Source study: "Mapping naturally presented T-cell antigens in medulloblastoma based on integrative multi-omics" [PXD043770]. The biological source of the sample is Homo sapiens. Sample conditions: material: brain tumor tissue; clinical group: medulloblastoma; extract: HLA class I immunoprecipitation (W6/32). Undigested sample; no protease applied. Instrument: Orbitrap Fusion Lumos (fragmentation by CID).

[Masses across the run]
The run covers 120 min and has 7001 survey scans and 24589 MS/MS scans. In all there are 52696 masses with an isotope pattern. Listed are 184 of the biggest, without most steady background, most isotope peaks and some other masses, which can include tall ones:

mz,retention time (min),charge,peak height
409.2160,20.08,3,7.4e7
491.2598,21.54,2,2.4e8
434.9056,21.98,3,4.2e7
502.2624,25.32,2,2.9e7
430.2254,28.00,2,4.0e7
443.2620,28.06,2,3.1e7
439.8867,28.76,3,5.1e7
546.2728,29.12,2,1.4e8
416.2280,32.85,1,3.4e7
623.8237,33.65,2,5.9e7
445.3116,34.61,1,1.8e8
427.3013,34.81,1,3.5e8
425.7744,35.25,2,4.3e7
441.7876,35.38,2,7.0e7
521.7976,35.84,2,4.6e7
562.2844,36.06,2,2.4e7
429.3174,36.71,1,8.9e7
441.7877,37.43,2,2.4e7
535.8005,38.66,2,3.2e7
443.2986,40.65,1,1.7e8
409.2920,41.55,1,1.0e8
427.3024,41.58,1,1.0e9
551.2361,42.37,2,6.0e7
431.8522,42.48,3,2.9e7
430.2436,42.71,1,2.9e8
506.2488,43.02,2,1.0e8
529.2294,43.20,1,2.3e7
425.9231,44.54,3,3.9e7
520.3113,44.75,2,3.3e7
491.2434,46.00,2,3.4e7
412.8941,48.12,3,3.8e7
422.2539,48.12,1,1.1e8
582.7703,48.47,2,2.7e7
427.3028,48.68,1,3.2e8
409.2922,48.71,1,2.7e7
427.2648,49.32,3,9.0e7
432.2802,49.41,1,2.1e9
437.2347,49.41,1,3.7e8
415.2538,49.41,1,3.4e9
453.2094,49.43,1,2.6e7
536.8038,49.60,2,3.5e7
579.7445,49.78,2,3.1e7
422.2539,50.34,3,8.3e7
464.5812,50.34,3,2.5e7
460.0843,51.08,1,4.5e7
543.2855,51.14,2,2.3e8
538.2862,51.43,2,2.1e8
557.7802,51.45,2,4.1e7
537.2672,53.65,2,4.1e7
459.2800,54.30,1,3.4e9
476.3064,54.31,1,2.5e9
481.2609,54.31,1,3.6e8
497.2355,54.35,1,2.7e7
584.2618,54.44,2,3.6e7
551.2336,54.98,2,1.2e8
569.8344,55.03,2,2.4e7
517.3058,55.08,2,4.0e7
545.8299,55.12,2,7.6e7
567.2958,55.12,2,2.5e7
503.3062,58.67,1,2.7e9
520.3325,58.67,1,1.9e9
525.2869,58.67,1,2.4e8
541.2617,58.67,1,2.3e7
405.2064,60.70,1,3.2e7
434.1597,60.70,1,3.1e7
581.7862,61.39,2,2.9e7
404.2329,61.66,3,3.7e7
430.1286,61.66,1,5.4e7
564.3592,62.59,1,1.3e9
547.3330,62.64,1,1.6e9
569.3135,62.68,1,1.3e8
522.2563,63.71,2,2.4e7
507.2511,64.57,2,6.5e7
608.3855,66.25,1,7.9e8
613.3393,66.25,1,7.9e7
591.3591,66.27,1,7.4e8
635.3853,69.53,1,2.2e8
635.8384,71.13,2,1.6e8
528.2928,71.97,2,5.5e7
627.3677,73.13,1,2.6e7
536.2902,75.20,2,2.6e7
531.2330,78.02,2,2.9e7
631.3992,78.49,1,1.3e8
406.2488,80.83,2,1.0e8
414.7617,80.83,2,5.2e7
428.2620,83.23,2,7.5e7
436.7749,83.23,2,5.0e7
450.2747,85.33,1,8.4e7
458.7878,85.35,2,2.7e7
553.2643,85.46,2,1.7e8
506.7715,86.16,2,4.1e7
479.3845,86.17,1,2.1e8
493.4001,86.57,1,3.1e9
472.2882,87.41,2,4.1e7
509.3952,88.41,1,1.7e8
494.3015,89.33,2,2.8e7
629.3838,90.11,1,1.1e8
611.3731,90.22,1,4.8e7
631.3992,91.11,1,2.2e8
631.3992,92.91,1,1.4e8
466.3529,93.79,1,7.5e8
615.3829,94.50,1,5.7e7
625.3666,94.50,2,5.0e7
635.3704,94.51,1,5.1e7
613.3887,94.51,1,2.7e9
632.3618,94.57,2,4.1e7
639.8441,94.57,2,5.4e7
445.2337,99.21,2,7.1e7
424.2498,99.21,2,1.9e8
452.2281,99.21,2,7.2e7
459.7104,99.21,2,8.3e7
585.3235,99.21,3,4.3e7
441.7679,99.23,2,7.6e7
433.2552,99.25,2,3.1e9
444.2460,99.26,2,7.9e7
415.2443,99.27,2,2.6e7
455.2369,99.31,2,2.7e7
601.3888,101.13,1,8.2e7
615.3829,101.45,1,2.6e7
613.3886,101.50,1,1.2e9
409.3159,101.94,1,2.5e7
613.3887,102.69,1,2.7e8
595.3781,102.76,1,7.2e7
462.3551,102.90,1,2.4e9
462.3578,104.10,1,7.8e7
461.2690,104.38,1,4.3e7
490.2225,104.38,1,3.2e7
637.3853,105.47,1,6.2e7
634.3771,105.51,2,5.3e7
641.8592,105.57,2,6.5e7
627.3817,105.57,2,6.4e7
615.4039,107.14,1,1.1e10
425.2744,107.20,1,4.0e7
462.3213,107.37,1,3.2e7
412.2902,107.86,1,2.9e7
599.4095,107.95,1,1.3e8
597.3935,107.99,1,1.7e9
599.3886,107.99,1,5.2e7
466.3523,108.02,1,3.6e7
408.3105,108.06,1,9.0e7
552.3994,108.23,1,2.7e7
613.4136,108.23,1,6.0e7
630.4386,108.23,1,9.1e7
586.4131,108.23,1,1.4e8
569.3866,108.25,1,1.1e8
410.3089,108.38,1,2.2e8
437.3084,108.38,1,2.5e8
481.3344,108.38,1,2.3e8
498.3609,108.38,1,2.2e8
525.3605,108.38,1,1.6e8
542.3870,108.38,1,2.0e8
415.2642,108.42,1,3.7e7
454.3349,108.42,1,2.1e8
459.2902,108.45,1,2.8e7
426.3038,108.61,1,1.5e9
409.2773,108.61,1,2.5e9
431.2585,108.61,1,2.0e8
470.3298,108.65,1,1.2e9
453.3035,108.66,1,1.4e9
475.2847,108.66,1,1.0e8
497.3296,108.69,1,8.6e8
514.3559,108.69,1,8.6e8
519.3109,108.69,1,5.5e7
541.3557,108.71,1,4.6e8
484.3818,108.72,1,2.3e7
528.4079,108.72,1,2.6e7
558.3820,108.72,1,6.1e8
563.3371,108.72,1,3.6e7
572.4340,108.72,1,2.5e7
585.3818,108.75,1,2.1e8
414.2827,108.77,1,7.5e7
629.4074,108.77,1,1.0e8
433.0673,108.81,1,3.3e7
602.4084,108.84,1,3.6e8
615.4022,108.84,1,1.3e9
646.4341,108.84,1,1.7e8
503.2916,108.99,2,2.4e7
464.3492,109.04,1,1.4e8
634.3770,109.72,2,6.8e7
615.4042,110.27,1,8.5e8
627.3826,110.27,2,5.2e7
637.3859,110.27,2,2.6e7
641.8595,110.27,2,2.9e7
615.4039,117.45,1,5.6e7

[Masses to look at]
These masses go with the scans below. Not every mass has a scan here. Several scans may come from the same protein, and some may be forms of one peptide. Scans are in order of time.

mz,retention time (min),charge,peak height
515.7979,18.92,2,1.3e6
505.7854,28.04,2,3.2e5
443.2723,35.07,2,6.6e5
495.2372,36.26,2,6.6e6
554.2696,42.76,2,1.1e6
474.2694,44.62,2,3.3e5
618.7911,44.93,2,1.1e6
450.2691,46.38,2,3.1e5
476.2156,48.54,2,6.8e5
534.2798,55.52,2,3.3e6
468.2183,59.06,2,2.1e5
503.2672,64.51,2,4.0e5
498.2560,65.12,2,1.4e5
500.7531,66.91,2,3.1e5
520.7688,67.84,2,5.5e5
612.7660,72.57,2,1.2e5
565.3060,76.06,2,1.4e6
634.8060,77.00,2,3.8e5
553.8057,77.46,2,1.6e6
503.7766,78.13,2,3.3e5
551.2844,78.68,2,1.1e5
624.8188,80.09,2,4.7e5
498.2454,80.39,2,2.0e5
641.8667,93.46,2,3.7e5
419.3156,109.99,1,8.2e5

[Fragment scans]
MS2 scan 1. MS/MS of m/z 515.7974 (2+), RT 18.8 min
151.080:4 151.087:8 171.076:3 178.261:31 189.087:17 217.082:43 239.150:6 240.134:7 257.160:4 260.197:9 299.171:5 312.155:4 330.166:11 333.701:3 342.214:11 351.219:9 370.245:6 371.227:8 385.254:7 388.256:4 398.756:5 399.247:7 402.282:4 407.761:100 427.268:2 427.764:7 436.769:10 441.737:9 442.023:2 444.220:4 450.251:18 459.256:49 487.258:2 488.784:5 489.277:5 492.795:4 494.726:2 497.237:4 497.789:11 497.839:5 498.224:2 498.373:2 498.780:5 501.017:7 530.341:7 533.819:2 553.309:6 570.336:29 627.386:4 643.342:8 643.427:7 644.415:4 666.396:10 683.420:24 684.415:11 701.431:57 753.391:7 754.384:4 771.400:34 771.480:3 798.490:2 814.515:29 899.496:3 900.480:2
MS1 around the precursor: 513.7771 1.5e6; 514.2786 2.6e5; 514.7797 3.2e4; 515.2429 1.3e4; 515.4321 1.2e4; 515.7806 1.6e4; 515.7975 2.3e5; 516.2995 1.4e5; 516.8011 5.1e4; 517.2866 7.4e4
Peptide: SEIGQKQKL
Reliability: 99%
Peak annotations:
| m/z | ion |
|---|---|
| 189.09 | a2 |
| 217.08 | b2 |
| 257.16 | QK internal |
| 260.20 | y2 |
| 299.17 | IGQ internal |
| 312.16 | b3-H2O |
| 330.17 | b3 |
| 351.22 | y6++ |
| 370.25 | y3-H2O |
| 371.23 | y3-NH3 |
| 385.25 | KQK internal |
| 388.26 | y3 |
| 399.25 | y7-NH3++ |
| 407.76 | y7++ |
| 427.27 | IGQK internal |
| 441.74 | b8-NH3++ |
| 450.25 | b8++ |
| 497.24 | b5-H2O |
| 498.22 | b5-NH3 |
| 627.39 | y5-NH3 |
| 643.34 | b6 |
| 644.42 | y5 |
| 701.43 | y6 |
| 753.39 | b7-H2O |
| 771.40 | b7 |
| 814.52 | y7 |
| 899.50 | b8 |

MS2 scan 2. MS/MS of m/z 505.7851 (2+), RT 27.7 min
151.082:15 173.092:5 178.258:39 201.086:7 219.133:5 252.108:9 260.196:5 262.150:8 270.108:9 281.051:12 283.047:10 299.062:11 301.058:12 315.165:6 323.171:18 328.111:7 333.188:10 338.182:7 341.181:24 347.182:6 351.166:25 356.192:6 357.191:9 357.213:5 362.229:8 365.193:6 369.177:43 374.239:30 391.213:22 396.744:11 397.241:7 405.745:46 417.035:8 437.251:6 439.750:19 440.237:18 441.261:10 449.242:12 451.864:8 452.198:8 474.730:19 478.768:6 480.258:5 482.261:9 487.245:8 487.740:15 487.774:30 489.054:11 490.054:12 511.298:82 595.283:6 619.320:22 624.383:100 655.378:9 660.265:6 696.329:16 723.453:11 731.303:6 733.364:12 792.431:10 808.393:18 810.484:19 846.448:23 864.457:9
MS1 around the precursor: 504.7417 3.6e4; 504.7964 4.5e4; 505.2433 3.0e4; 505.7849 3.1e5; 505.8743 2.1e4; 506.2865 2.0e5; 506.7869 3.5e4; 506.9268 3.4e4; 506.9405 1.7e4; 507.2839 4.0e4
Peptide: EASVLHNLK
Reliability: 99%
Peak annotations:
| m/z | ion |
|---|---|
| 173.09 | a2 |
| 201.09 | b2 |
| 252.11 | HN internal |
| 260.20 | y2 |
| 270.11 | b3-H2O |
| 357.21 | y3-NH3 |
| 362.23 | y6++ |
| 365.19 | LHN internal |
| 369.18 | b4-H2O |
| 374.24 | y3 |
| 405.75 | y7++ |
| 437.25 | SVLH internal |
| 441.26 | y8++ |
| 482.26 | b5-H2O |
| 511.30 | y4 |
| 619.32 | b6-H2O |
| 624.38 | y5 |
| 723.45 | y6 |
| 733.36 | b7-H2O |
| 810.48 | y7 |
| 846.45 | b8-H2O |
| 864.46 | b8 |

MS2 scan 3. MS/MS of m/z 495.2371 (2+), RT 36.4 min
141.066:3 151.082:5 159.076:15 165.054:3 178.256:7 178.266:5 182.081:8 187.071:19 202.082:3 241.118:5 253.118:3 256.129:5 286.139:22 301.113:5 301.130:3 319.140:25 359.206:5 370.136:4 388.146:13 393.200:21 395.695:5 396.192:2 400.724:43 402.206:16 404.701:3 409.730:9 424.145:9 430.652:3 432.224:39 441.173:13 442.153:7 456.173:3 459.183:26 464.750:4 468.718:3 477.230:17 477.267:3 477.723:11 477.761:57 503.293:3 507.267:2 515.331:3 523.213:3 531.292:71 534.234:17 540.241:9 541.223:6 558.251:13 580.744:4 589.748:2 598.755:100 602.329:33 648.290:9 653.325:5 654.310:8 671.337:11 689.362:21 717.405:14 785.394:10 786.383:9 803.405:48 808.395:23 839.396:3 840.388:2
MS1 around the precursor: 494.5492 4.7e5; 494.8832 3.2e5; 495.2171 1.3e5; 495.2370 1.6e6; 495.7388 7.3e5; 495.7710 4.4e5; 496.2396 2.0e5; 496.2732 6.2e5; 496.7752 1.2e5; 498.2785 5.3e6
Peptide: GENSAVLHY
Reliability: 99%
Peak annotations:
| m/z | ion |
|---|---|
| 159.08 | a2 |
| 182.08 | y1 |
| 187.07 | b2 |
| 202.08 | NS internal |
| 301.11 | b3 |
| 301.13 | y2-H2O |
| 319.14 | y2 |
| 370.14 | b4-H2O |
| 388.15 | b4 |
| 393.20 | y7-H2O++ |
| 395.70 | b8-H2O++ |
| 396.19 | b8-NH3++ |
| 402.21 | y7++ |
| 404.70 | b8++ |
| 432.22 | y3 |
| 441.17 | b5-H2O |
| 442.15 | b5-NH3 |
| 459.18 | b5 |
| 531.29 | y4 |
| 540.24 | b6-H2O |
| 541.22 | b6-NH3 |
| 558.25 | b6 |
| 602.33 | y5 |
| 653.33 | b7-H2O |
| 654.31 | b7-NH3 |
| 671.34 | b7 |
| 689.36 | y6 |
| 785.39 | y7-H2O |
| 786.38 | y7-NH3 |
| 803.41 | y7 |
| 808.40 | b8 |

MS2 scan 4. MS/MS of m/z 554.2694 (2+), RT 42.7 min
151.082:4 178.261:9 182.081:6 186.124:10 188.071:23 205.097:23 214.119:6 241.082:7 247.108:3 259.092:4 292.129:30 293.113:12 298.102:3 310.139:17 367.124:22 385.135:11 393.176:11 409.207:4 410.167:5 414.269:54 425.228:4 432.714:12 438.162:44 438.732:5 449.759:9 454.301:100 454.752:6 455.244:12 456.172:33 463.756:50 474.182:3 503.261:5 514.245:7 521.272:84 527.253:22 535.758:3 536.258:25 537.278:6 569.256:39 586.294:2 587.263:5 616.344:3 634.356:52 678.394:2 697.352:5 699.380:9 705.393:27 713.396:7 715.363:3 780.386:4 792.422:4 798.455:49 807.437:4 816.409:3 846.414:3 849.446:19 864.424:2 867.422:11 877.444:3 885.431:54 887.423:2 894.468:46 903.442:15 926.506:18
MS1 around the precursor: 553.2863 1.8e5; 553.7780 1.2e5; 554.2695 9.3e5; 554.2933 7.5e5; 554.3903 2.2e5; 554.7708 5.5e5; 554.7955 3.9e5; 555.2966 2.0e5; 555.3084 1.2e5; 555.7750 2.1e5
Peptide: EEGSALKTSW
Reliability: 99%
Peak annotations:
| m/z | ion |
|---|---|
| 205.10 | y1 |
| 241.08 | b2-H2O |
| 259.09 | b2 |
| 292.13 | y2 |
| 298.10 | b3-H2O |
| 385.14 | b4-H2O |
| 393.18 | y3 |
| 414.27 | ALKT internal |
| 425.23 | y8++ |
| 456.17 | b5-H2O |
| 474.18 | b5 |
| 503.26 | y4-H2O |
| 521.27 | y4 |
| 569.26 | b6-H2O |
| 587.26 | b6 |
| 616.34 | y5-H2O |
| 634.36 | y5 |
| 697.35 | b7-H2O |
| 705.39 | y6 |
| 715.36 | b7 |
| 792.42 | y7 |
| 816.41 | b8 |
| 849.45 | y8 |
| 885.43 | b9-H2O |
| 903.44 | b9 |
Apparently also in the isolation window: NVSERLVQY (2+, m/z 554.29): y1 182.08, b2 214.12, y2 310.14, y3 409.21, b5 586.29, y5 678.39, b6 699.38, y6 807.44, y7 894.47, b8 926.51

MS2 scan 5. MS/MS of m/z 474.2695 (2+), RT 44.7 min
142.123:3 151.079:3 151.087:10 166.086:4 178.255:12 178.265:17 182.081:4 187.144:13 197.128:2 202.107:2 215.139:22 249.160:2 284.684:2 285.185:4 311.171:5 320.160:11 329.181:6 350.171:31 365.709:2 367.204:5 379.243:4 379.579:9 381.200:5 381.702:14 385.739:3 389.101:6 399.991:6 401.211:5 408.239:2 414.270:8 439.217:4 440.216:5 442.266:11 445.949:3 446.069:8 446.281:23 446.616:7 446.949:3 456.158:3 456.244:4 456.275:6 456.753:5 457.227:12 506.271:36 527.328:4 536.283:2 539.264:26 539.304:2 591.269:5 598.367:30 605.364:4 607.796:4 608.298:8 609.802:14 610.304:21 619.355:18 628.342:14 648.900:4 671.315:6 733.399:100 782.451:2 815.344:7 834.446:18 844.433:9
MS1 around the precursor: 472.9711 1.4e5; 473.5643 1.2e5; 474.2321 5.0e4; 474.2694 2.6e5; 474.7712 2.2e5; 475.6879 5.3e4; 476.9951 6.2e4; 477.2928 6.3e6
Peptide: ITNIRPSF
Reliability: 99%
Peak annotations:
| m/z | ion |
|---|---|
| 166.09 | y1 |
| 187.14 | a2 |
| 197.13 | b2-H2O |
| 215.14 | b2 |
| 311.17 | b3-H2O |
| 329.18 | b3 |
| 350.17 | y3 |
| 367.20 | y6++ |
| 414.27 | a4 |
| 442.27 | b4 |
| 506.27 | y4 |
| 598.37 | b5 |
| 619.36 | y5 |
| 733.40 | y6 |
| 782.45 | b7 |
| 834.45 | y7 |

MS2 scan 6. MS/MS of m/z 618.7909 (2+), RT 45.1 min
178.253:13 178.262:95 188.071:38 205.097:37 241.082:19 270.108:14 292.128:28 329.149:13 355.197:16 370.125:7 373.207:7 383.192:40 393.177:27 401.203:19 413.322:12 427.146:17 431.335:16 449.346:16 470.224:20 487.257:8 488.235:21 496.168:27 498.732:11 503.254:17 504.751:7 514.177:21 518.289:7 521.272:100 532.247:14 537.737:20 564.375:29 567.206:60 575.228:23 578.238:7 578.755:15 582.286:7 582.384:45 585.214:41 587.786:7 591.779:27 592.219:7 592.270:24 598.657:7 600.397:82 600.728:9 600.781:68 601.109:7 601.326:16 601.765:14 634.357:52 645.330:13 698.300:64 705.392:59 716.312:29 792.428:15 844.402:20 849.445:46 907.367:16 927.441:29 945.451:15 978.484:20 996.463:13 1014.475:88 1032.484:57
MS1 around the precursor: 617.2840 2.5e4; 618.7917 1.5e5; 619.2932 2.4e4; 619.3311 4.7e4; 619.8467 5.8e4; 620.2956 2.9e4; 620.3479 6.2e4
Compared with scan 4, this peptide measures about 129.04 Da heavier. Shared peaks include that scan's y1, y2, y3, y4, y5, y6, y7 and y8. Moved by the same mass: that scan's b6 to 716.31 (b7 here), b7 to 844.40 (b8 here), b8 to 945.45 (b9 here), b9 to 1032.48 (b10 here).
Peptide: EEEGSALKTSW
Reliability: 99%
Peak annotations:
| m/z | ion |
|---|---|
| 205.10 | y1 |
| 241.08 | b2-H2O |
| 292.13 | y2 |
| 370.13 | b3-H2O |
| 393.18 | y3 |
| 427.15 | b4-H2O |
| 514.18 | b5-H2O |
| 521.27 | y4 |
| 585.21 | b6-H2O |
| 634.36 | y5 |
| 698.30 | b7-H2O |
| 705.39 | y6 |
| 716.31 | b7 |
| 792.43 | y7 |
| 844.40 | b8 |
| 849.45 | y8 |
| 927.44 | b9-H2O |
| 945.45 | b9 |
| 978.48 | y9 |
| 1014.48 | b10-H2O |
| 1032.48 | b10 |

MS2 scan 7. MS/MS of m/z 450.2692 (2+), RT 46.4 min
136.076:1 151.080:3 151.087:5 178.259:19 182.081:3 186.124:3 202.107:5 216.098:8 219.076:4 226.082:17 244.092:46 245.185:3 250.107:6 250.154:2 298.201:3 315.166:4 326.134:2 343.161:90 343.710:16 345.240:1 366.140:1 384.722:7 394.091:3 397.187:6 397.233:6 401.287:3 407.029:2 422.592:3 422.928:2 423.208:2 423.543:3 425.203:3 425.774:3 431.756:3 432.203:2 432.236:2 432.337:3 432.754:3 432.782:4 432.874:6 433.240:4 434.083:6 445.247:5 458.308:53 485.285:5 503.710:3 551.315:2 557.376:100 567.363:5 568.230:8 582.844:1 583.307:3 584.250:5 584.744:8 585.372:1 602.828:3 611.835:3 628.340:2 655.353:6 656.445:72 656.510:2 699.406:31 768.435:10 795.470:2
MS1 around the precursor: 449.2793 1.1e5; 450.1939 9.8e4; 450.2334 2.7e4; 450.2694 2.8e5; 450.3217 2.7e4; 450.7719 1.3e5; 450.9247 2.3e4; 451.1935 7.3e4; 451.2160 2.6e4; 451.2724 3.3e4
Peptide: NEVVGRLI
Reliability: 99%
Peak annotations:
| m/z | ion |
|---|---|
| 216.10 | a2 |
| 226.08 | b2-H2O |
| 244.09 | b2 |
| 245.19 | y2 |
| 315.17 | a3 |
| 326.13 | b3-NH3 |
| 343.16 | b3 |
| 384.72 | b7++ |
| 401.29 | y3 |
| 425.20 | b4-NH3 |
| 458.31 | y4 |
| 557.38 | y5 |
| 655.35 | b6 |
| 656.45 | y6 |
| 768.44 | b7 |

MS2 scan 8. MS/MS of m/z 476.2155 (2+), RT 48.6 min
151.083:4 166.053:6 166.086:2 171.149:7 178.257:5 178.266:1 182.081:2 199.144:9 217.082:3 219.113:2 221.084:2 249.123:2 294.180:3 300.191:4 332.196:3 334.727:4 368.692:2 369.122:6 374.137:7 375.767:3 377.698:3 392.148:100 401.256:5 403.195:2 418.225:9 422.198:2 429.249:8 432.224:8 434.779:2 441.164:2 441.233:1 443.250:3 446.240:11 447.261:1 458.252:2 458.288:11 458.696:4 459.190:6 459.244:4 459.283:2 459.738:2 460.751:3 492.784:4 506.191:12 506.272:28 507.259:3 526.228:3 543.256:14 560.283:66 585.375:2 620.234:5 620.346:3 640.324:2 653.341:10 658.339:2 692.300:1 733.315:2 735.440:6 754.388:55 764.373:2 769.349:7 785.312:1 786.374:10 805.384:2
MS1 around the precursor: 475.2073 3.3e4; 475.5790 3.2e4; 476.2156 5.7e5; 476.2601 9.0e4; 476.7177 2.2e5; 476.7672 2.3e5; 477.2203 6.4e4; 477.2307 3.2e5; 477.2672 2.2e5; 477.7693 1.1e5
Peptide: FALNNPEM(ox)
Reliability: 99%
Peak annotations:
| m/z | ion |
|---|---|
| 166.05 | y1 |
| 219.11 | b2 |
| 332.20 | b3 |
| 374.14 | y3-H2O |
| 392.15 | y3 |
| 446.24 | b4 |
| 506.19 | y4 |
| 543.26 | b5-NH3 |
| 560.28 | b5 |
| 620.23 | y5 |
| 733.32 | y6 |
| 769.35 | b7-NH3 |
| 786.37 | b7 |

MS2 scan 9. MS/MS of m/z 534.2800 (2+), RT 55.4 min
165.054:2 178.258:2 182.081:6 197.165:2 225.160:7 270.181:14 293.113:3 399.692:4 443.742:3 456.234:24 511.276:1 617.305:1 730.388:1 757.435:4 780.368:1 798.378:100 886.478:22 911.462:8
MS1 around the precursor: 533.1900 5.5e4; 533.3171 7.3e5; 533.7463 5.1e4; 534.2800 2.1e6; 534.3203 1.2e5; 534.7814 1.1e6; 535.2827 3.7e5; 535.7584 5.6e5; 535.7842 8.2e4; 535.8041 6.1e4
Peptide: GVIPRSFEY
Reliability: 99%
Peak annotations:
| m/z | ion |
|---|---|
| 182.08 | y1 |
| 270.18 | b3 |
| 293.11 | y2-H2O |
| 399.69 | y6++ |
| 443.74 | b8++ |
| 456.23 | y7++ |
| 617.31 | PRSFE internal |
| 757.44 | b7 |
| 780.37 | y6-H2O |
| 798.38 | y6 |
| 886.48 | b8 |
| 911.46 | y7 |

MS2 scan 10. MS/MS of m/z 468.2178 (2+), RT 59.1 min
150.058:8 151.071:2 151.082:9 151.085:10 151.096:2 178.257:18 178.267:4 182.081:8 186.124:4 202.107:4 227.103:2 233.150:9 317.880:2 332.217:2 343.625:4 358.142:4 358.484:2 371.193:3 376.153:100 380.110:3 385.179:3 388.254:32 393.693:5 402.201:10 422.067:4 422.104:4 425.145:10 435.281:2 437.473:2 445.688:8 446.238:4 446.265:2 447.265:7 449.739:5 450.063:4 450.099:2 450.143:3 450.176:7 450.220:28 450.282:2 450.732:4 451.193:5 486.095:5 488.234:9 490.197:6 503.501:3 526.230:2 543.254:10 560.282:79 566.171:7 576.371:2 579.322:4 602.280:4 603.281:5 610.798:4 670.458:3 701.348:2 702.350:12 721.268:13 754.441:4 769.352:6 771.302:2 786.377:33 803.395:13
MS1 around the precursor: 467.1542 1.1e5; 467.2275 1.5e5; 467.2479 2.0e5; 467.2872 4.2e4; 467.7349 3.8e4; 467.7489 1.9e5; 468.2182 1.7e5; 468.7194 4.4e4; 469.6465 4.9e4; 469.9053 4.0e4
Compared with scan 8, the neutral mass is about 16.00 Da lighter. Recurring here: scan 8's b4, b5 and b7. Moved by the same mass: scan 8's y1 to 150.06, y3 to 376.15, y4 to 490.20.
Peptide: FALNNPEM
Reliability: 85%
Peak annotations:
| m/z | ion |
|---|---|
| 150.06 | y1 |
| 227.10 | PE internal |
| 358.14 | y3-H2O |
| 376.15 | y3 |
| 446.24 | b4 |
| 490.20 | y4 |
| 543.25 | b5-NH3 |
| 560.28 | b5 |
| 769.35 | b7-NH3 |
| 786.38 | b7 |
Apparently also in the isolation window: TESGLNVTL (2+, m/z 467.25): y2 233.15, y3 332.22, b5 488.23, b6 602.28, b7 701.35

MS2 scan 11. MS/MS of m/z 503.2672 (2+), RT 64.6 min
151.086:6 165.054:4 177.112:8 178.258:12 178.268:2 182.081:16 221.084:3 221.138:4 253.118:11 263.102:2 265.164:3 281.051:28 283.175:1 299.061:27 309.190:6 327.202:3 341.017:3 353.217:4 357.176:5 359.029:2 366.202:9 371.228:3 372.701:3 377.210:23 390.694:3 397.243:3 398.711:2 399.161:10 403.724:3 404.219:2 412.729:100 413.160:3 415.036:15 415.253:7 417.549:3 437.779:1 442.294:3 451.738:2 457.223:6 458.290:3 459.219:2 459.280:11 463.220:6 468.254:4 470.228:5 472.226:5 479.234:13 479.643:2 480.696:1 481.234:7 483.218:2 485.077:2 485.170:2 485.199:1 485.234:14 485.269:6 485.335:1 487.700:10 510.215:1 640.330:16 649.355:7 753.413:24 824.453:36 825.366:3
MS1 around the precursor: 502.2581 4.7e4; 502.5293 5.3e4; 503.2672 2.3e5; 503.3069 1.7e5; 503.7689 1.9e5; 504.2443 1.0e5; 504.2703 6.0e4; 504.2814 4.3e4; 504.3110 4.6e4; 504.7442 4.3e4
Peptide: QEVPSVLAY
Reliability: 85%
Peak annotations:
| m/z | ion |
|---|---|
| 182.08 | y1 |
| 253.12 | y2 |
| 357.18 | b3 |
| 366.20 | y3 |
| 371.23 | SVLA internal |
| 397.24 | PSVL internal |
| 640.33 | b6 |
| 649.36 | y6 |
| 753.41 | b7 |
| 824.45 | b8 |

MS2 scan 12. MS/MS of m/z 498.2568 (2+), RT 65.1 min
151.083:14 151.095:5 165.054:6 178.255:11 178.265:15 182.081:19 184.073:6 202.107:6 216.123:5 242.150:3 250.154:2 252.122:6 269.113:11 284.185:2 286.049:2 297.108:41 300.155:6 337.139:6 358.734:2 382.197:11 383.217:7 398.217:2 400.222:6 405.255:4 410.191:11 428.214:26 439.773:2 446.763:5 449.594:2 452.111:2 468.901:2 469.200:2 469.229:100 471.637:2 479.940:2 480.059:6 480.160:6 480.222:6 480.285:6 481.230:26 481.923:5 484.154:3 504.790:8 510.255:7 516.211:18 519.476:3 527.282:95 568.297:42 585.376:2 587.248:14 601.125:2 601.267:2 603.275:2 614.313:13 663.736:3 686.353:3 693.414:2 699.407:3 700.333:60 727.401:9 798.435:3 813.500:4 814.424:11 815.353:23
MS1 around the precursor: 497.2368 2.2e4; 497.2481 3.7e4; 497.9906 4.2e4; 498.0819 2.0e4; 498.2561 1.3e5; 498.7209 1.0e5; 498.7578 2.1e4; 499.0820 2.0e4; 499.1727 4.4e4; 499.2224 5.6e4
Peptide: GELQVSLSY
Reliability: 99%
Peak annotations:
| m/z | ion |
|---|---|
| 182.08 | y1 |
| 242.15 | LQ internal |
| 269.11 | y2 |
| 300.16 | b3 |
| 382.20 | y3 |
| 400.22 | a4 |
| 428.21 | b4 |
| 469.23 | y4 |
| 510.26 | b5-NH3 |
| 527.28 | b5 |
| 568.30 | y5 |
| 614.31 | b6 |
| 699.41 | a7 |
| 727.40 | b7 |
| 814.42 | b8 |

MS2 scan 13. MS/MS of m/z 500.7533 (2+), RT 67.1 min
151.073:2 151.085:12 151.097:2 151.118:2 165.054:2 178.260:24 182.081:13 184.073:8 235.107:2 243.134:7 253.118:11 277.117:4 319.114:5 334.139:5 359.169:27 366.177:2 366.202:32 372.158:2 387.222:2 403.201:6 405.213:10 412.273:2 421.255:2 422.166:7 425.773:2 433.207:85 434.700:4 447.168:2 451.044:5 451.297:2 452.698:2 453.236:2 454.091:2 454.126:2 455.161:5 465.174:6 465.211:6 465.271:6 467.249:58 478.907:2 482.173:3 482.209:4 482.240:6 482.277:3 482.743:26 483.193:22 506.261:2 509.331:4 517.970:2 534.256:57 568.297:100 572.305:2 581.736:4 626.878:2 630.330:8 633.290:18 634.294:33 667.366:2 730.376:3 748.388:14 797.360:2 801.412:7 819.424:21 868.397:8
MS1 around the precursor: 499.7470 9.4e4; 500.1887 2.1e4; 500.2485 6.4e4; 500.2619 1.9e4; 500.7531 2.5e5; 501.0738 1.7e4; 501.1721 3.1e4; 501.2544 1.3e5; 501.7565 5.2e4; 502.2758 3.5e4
Peptide: GEFVTTIAY
Reliability: 99%
Peak annotations:
| m/z | ion |
|---|---|
| 182.08 | y1 |
| 235.11 | y2-H2O |
| 253.12 | y2 |
| 277.12 | EF internal |
| 334.14 | b3 |
| 366.20 | y3 |
| 387.22 | TTIA internal |
| 405.21 | a4 |
| 433.21 | b4 |
| 467.25 | y4 |
| 506.26 | a5 |
| 534.26 | b5 |
| 568.30 | y5 |
| 667.37 | y6 |
| 730.38 | b7-H2O |
| 748.39 | b7 |
| 801.41 | b8-H2O |
| 819.42 | b8 |

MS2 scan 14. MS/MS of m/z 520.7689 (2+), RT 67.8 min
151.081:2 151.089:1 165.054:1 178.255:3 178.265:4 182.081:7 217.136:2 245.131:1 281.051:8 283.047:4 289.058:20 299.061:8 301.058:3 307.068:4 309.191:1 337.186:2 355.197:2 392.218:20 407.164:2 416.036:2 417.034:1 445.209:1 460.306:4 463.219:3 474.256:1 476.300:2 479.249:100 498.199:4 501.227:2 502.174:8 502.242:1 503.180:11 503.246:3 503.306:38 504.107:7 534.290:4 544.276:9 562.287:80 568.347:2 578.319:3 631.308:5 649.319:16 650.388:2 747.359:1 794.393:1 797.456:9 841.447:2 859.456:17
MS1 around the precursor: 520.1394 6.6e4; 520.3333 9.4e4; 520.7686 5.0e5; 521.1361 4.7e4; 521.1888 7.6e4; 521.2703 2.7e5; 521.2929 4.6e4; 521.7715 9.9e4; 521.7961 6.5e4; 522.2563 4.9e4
Peptide: VFSEVSPLY
Reliability: 99%
Peak annotations:
| m/z | ion |
|---|---|
| 182.08 | y1 |
| 392.22 | y3 |
| 445.21 | b4-H2O |
| 463.22 | b4 |
| 479.25 | y4 |
| 534.29 | a5 |
| 544.28 | b5-H2O |
| 562.29 | b5 |
| 578.32 | y5 |
| 631.31 | b6-H2O |
| 649.32 | b6 |
| 794.39 | y7 |
| 841.45 | b8-H2O |
| 859.46 | b8 |

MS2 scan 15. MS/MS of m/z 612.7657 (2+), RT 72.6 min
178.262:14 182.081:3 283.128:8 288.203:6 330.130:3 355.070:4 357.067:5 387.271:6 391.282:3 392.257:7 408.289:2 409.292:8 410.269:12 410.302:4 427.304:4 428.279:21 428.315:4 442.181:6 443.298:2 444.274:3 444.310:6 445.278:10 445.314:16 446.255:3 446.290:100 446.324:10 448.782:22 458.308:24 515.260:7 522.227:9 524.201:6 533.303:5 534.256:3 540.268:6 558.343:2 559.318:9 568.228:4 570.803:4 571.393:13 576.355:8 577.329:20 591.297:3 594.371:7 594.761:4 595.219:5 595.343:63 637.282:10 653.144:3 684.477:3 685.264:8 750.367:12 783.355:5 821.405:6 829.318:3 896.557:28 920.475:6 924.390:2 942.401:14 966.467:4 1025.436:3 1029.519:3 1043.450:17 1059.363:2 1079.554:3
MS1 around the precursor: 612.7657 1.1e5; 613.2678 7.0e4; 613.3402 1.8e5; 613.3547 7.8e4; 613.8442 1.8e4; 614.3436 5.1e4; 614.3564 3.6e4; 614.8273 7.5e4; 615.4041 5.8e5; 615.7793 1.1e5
Peptide: M(ox)FFGGEGSLTY
Reliability: 90%
Peak annotations:
| m/z | ion |
|---|---|
| 182.08 | y1 |
| 283.13 | y2 |
| 442.18 | b3 |
| 540.27 | y5 |
| 685.26 | b6 |
| 783.36 | y8 |
| 829.32 | b8 |
| 924.39 | b9-H2O |
| 942.40 | b9 |
| 1025.44 | b10-H2O |
| 1043.45 | b10 |

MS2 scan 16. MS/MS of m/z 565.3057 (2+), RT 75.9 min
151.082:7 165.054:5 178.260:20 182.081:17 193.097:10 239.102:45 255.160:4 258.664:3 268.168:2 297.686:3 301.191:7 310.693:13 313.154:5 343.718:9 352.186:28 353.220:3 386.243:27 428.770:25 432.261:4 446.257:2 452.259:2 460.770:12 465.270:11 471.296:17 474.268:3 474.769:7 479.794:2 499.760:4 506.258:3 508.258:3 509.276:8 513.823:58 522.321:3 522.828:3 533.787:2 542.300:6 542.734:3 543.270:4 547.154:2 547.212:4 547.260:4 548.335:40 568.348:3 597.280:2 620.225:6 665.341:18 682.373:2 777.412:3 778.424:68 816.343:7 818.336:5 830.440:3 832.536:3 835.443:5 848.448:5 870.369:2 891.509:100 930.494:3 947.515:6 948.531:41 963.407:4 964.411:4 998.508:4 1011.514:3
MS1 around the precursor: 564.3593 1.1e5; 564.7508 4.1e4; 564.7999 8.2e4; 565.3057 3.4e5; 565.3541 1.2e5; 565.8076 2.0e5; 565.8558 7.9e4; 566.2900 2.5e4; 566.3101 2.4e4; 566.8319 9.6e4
Peptide: WLHDIILGY
Reliability: 98%
Peak annotations:
| m/z | ion |
|---|---|
| 182.08 | y1 |
| 239.10 | y2 |
| 352.19 | y3 |
| 446.26 | b7++ |
| 465.27 | y4 |
| 474.77 | b8++ |
| 665.34 | b5 |
| 778.42 | b6 |
| 830.44 | y7 |
| 891.51 | b7 |
| 948.53 | b8 |

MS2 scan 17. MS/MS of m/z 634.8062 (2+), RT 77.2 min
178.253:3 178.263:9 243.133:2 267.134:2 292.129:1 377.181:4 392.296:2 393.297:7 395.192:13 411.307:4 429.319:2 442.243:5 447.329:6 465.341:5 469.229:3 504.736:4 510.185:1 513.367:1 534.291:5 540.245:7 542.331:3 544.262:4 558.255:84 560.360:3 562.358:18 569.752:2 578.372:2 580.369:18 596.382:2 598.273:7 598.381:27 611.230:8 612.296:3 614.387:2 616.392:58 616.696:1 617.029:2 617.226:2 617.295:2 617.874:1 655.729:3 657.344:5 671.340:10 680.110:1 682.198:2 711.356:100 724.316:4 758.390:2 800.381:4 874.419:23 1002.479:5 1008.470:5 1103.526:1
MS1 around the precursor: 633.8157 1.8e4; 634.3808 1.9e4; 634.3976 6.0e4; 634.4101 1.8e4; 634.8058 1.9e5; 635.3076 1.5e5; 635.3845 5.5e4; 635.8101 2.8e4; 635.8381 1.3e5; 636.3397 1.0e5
Peptide: LEPEELYQTF
Reliability: 99%
Peak annotations:
| m/z | ion |
|---|---|
| 243.13 | b2 |
| 267.13 | y2 |
| 292.13 | YQ internal |
| 377.18 | y3-H2O |
| 395.19 | y3 |
| 469.23 | b4 |
| 540.25 | y4-H2O |
| 558.26 | y4 |
| 598.27 | b5 |
| 671.34 | y5 |
| 711.36 | b6 |
| 800.38 | y6 |
| 874.42 | b7 |
| 1002.48 | b8 |
| 1008.47 | y8-H2O |
| 1103.53 | b9 |

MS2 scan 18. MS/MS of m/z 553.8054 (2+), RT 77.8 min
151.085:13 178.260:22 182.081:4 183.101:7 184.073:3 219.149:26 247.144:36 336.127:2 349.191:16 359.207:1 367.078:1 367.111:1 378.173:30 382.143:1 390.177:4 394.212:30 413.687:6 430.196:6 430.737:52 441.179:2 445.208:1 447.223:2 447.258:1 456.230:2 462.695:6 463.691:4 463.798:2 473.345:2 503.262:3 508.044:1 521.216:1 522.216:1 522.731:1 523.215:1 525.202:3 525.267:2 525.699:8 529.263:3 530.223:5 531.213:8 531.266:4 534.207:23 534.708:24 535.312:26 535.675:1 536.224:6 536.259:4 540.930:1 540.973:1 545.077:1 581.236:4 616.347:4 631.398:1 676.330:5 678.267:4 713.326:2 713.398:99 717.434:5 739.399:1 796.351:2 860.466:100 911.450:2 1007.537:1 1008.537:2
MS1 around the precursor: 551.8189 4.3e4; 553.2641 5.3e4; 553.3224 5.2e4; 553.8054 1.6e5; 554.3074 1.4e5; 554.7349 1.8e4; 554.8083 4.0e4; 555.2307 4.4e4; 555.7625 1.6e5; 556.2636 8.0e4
Peptide: VFFPLIAHY
Reliability: 99%
Peak annotations:
| m/z | ion |
|---|---|
| 182.08 | y1 |
| 219.15 | a2 |
| 247.14 | b2 |
| 390.18 | y3 |
| 394.21 | b3 |
| 430.74 | y7++ |
| 503.26 | y4 |
| 616.35 | y5 |
| 713.40 | y6 |
| 717.43 | b6 |
| 860.47 | y7 |
| 1007.54 | y8 |
| 1008.54 | y8 13C |

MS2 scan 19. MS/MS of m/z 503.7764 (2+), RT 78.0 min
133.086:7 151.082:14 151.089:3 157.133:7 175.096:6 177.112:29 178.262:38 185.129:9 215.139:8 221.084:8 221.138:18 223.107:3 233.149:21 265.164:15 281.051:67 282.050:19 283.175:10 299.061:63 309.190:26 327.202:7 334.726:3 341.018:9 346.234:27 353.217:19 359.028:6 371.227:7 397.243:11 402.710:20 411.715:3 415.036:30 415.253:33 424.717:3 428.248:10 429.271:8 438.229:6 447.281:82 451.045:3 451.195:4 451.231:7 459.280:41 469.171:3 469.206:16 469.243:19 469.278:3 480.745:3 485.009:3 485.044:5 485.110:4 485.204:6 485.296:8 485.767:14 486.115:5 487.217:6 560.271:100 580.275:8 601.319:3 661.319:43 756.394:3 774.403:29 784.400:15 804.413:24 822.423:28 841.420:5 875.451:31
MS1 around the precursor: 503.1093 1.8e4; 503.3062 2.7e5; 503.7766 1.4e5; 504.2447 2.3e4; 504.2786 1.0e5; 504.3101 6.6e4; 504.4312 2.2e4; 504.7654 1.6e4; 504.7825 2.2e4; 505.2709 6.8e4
Peptide: ALPDYTLTL
Reliability: 99%
Peak annotations:
| m/z | ion |
|---|---|
| 157.13 | a2 |
| 185.13 | b2 |
| 215.14 | y2-H2O |
| 233.15 | y2 |
| 346.23 | y3 |
| 429.27 | y4-H2O |
| 447.28 | y4 |
| 560.27 | b5 |
| 661.32 | b6 |
| 756.39 | b7-H2O |
| 774.40 | b7 |
| 804.41 | y7-H2O |
| 822.42 | y7 |
| 875.45 | b8 |

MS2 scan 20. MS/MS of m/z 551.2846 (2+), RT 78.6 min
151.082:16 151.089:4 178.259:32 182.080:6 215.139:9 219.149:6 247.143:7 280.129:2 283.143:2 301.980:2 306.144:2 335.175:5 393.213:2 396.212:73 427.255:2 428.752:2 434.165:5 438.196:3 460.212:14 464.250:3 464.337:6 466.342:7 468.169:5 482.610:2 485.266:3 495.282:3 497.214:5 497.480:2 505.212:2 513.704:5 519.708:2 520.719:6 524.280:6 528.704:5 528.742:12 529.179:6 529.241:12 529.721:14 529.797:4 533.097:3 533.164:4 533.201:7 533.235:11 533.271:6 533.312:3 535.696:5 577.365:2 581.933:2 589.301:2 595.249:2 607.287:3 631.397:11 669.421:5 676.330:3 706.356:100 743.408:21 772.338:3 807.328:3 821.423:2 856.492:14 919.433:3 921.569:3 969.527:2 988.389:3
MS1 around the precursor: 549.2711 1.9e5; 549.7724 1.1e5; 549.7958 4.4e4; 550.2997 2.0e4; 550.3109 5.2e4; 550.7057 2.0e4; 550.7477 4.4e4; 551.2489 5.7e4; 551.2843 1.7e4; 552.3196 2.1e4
Peptide: AYPQFVLTY
Reliability: 90%
Peak annotations:
| m/z | ion |
|---|---|
| 182.08 | y1 |
| 396.21 | y3 |
| 495.28 | y4 |
| 607.29 | b5 |
| 706.36 | b6 |

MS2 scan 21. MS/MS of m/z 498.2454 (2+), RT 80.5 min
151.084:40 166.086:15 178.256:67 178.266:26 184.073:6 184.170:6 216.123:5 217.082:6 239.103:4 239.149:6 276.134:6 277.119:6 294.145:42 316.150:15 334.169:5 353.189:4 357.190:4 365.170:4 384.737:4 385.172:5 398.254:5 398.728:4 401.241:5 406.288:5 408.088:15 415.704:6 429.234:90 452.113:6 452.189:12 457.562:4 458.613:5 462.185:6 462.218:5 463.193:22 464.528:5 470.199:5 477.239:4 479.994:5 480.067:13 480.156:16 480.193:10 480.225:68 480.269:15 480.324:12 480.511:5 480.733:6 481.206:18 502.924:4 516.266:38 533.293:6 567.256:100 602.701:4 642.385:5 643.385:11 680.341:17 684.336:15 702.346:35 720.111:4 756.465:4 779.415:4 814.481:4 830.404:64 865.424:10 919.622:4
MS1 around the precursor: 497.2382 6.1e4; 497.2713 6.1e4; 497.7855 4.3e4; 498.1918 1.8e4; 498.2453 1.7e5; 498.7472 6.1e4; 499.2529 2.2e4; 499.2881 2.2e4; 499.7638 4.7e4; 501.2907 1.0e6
Peptide: SEVLSWQF
Reliability: 99%
Peak annotations:
| m/z | ion |
|---|---|
| 166.09 | y1 |
| 217.08 | b2 |
| 276.13 | y2-H2O |
| 277.12 | y2-NH3 |
| 294.15 | y2 |
| 316.15 | b3 |
| 401.24 | a4 |
| 429.23 | b4 |
| 463.19 | y3-NH3 |
| 480.23 | y3 |
| 516.27 | b5 |
| 567.26 | y4 |
| 680.34 | y5 |
| 684.34 | b6-H2O |
| 702.35 | b6 |
| 779.42 | y6 |
| 830.40 | b7 |

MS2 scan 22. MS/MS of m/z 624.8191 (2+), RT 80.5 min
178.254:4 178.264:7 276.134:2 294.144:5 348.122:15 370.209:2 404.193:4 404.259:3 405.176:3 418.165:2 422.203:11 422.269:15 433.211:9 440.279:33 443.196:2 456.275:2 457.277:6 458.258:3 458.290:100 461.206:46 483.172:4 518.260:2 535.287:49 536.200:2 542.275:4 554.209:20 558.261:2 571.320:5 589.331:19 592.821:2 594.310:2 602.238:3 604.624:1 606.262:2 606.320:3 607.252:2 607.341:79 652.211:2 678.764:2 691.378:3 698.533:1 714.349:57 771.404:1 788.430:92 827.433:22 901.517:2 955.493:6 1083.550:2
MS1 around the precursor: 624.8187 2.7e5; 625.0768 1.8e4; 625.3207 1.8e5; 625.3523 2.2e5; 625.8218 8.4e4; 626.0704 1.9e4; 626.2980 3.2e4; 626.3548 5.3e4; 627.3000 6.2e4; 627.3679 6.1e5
Peptide: AEM(ox)LPGVLQQF
Reliability: 99%
Peak annotations:
| m/z | ion |
|---|---|
| 276.13 | y2-H2O |
| 294.14 | y2 |
| 348.12 | b3 |
| 370.21 | LQQ internal |
| 404.19 | y3-H2O |
| 405.18 | y3-NH3 |
| 422.20 | y3 |
| 433.21 | a4 |
| 443.20 | b4-H2O |
| 461.21 | b4 |
| 518.26 | y4-NH3 |
| 535.29 | y4 |
| 558.26 | b5 |
| 592.82 | p-CH4SO++ |
| 691.38 | y6 |
| 714.35 | b7 |
| 771.40 | y7-NH3 |
| 788.43 | y7 |
| 827.43 | b8 |
| 901.52 | y8 |
| 955.49 | b9 |
| 1083.55 | b10 |

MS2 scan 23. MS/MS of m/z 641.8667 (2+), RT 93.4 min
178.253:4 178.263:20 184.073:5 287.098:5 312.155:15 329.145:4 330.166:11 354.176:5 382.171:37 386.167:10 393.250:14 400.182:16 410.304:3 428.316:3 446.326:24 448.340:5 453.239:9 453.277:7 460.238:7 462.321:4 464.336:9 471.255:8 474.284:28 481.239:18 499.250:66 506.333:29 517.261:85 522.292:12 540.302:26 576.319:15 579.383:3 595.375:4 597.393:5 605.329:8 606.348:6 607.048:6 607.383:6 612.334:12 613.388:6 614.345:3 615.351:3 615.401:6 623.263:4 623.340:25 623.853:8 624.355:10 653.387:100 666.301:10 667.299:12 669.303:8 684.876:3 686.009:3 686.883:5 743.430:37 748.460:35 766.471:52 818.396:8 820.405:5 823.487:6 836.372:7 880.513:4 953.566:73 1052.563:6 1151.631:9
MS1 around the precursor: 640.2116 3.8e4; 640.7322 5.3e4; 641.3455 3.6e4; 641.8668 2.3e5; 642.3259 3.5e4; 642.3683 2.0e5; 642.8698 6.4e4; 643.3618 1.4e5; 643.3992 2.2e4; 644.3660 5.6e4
Peptide: ESIPLILGGGDVL
Reliability: 99%
Peak annotations:
| m/z | ion |
|---|---|
| 287.10 | GGGD internal |
| 312.16 | b3-H2O |
| 329.15 | GGDV internal |
| 330.17 | b3 |
| 460.24 | y5 |
| 499.25 | y6-H2O |
| 517.26 | y6 |
| 522.29 | b5-H2O |
| 540.30 | b5 |
| 612.33 | y7-H2O |
| 653.39 | b6 |
| 743.43 | y8 |
| 748.46 | b7-H2O |
| 766.47 | b7 |
| 823.49 | b8 |
| 880.51 | b9 |
| 953.57 | y10 |
| 1052.56 | b11 |
| 1151.63 | b12 |

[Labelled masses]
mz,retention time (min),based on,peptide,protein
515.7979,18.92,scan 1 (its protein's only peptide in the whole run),SEIGQKQKL,PARVB (rests on one peptide)
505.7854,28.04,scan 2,EASVLHNLK,MYH9 (or a close relative)
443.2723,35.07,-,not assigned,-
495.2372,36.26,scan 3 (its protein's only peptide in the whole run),GENSAVLHY,PEPD (rests on one peptide)
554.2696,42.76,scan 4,EEGSALKTSW,NES
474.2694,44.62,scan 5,ITNIRPSF,SYT11
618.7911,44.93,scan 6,EEEGSALKTSW,NES
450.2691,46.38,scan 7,NEVVGRLI,SYT11
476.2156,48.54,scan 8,FALNNPEM(ox),NDRG1
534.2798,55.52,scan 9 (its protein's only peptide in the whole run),GVIPRSFEY,KIF15 (rests on one peptide)
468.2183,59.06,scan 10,FALNNPEM,NDRG1
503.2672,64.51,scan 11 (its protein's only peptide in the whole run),QEVPSVLAY,PAQR7 (rests on one peptide)
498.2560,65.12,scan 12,GELQVSLSY,SYT11
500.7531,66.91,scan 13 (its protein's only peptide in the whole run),GEFVTTIAY,SMARCB1 (rests on one peptide)
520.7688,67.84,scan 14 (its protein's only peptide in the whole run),VFSEVSPLY,TBCK (rests on one peptide)
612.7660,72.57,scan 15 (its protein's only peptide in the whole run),M(ox)FFGGEGSLTY,MANSC1 (rests on one peptide)
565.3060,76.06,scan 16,WLHDIILGY,AQR
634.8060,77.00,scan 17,LEPEELYQTF,EEF2
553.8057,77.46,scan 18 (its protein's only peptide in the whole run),VFFPLIAHY,EXTL3 (rests on one peptide)
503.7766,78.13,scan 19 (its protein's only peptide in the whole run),ALPDYTLTL,NLGN3 (rests on one peptide)
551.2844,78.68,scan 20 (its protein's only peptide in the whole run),AYPQFVLTY,DCDC1 (rests on one peptide)
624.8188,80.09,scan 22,AEM(ox)LPGVLQQF,NDRG1
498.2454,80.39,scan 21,SEVLSWQF,STAT1
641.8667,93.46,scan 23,ESIPLILGGGDVL,DDX1
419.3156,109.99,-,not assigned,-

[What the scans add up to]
- Scans 4 and 6: 2 peptides of Nestin (NES, P48681). These scans cover residues 1581-1591 of its 1621 residues.
- Scans 5, 7 and 12: 3 peptides of Synaptotagmin-11 (SYT11, Q9BT88). These scans cover residues 4-11, 293-301 and 390-397 of its 431 residues.
- Scans 8, 10 and 22: 2 peptides of Protein NDRG1 (NDRG1, Q92597). These scans cover residues 119-129 and 149-156 of its 394 residues.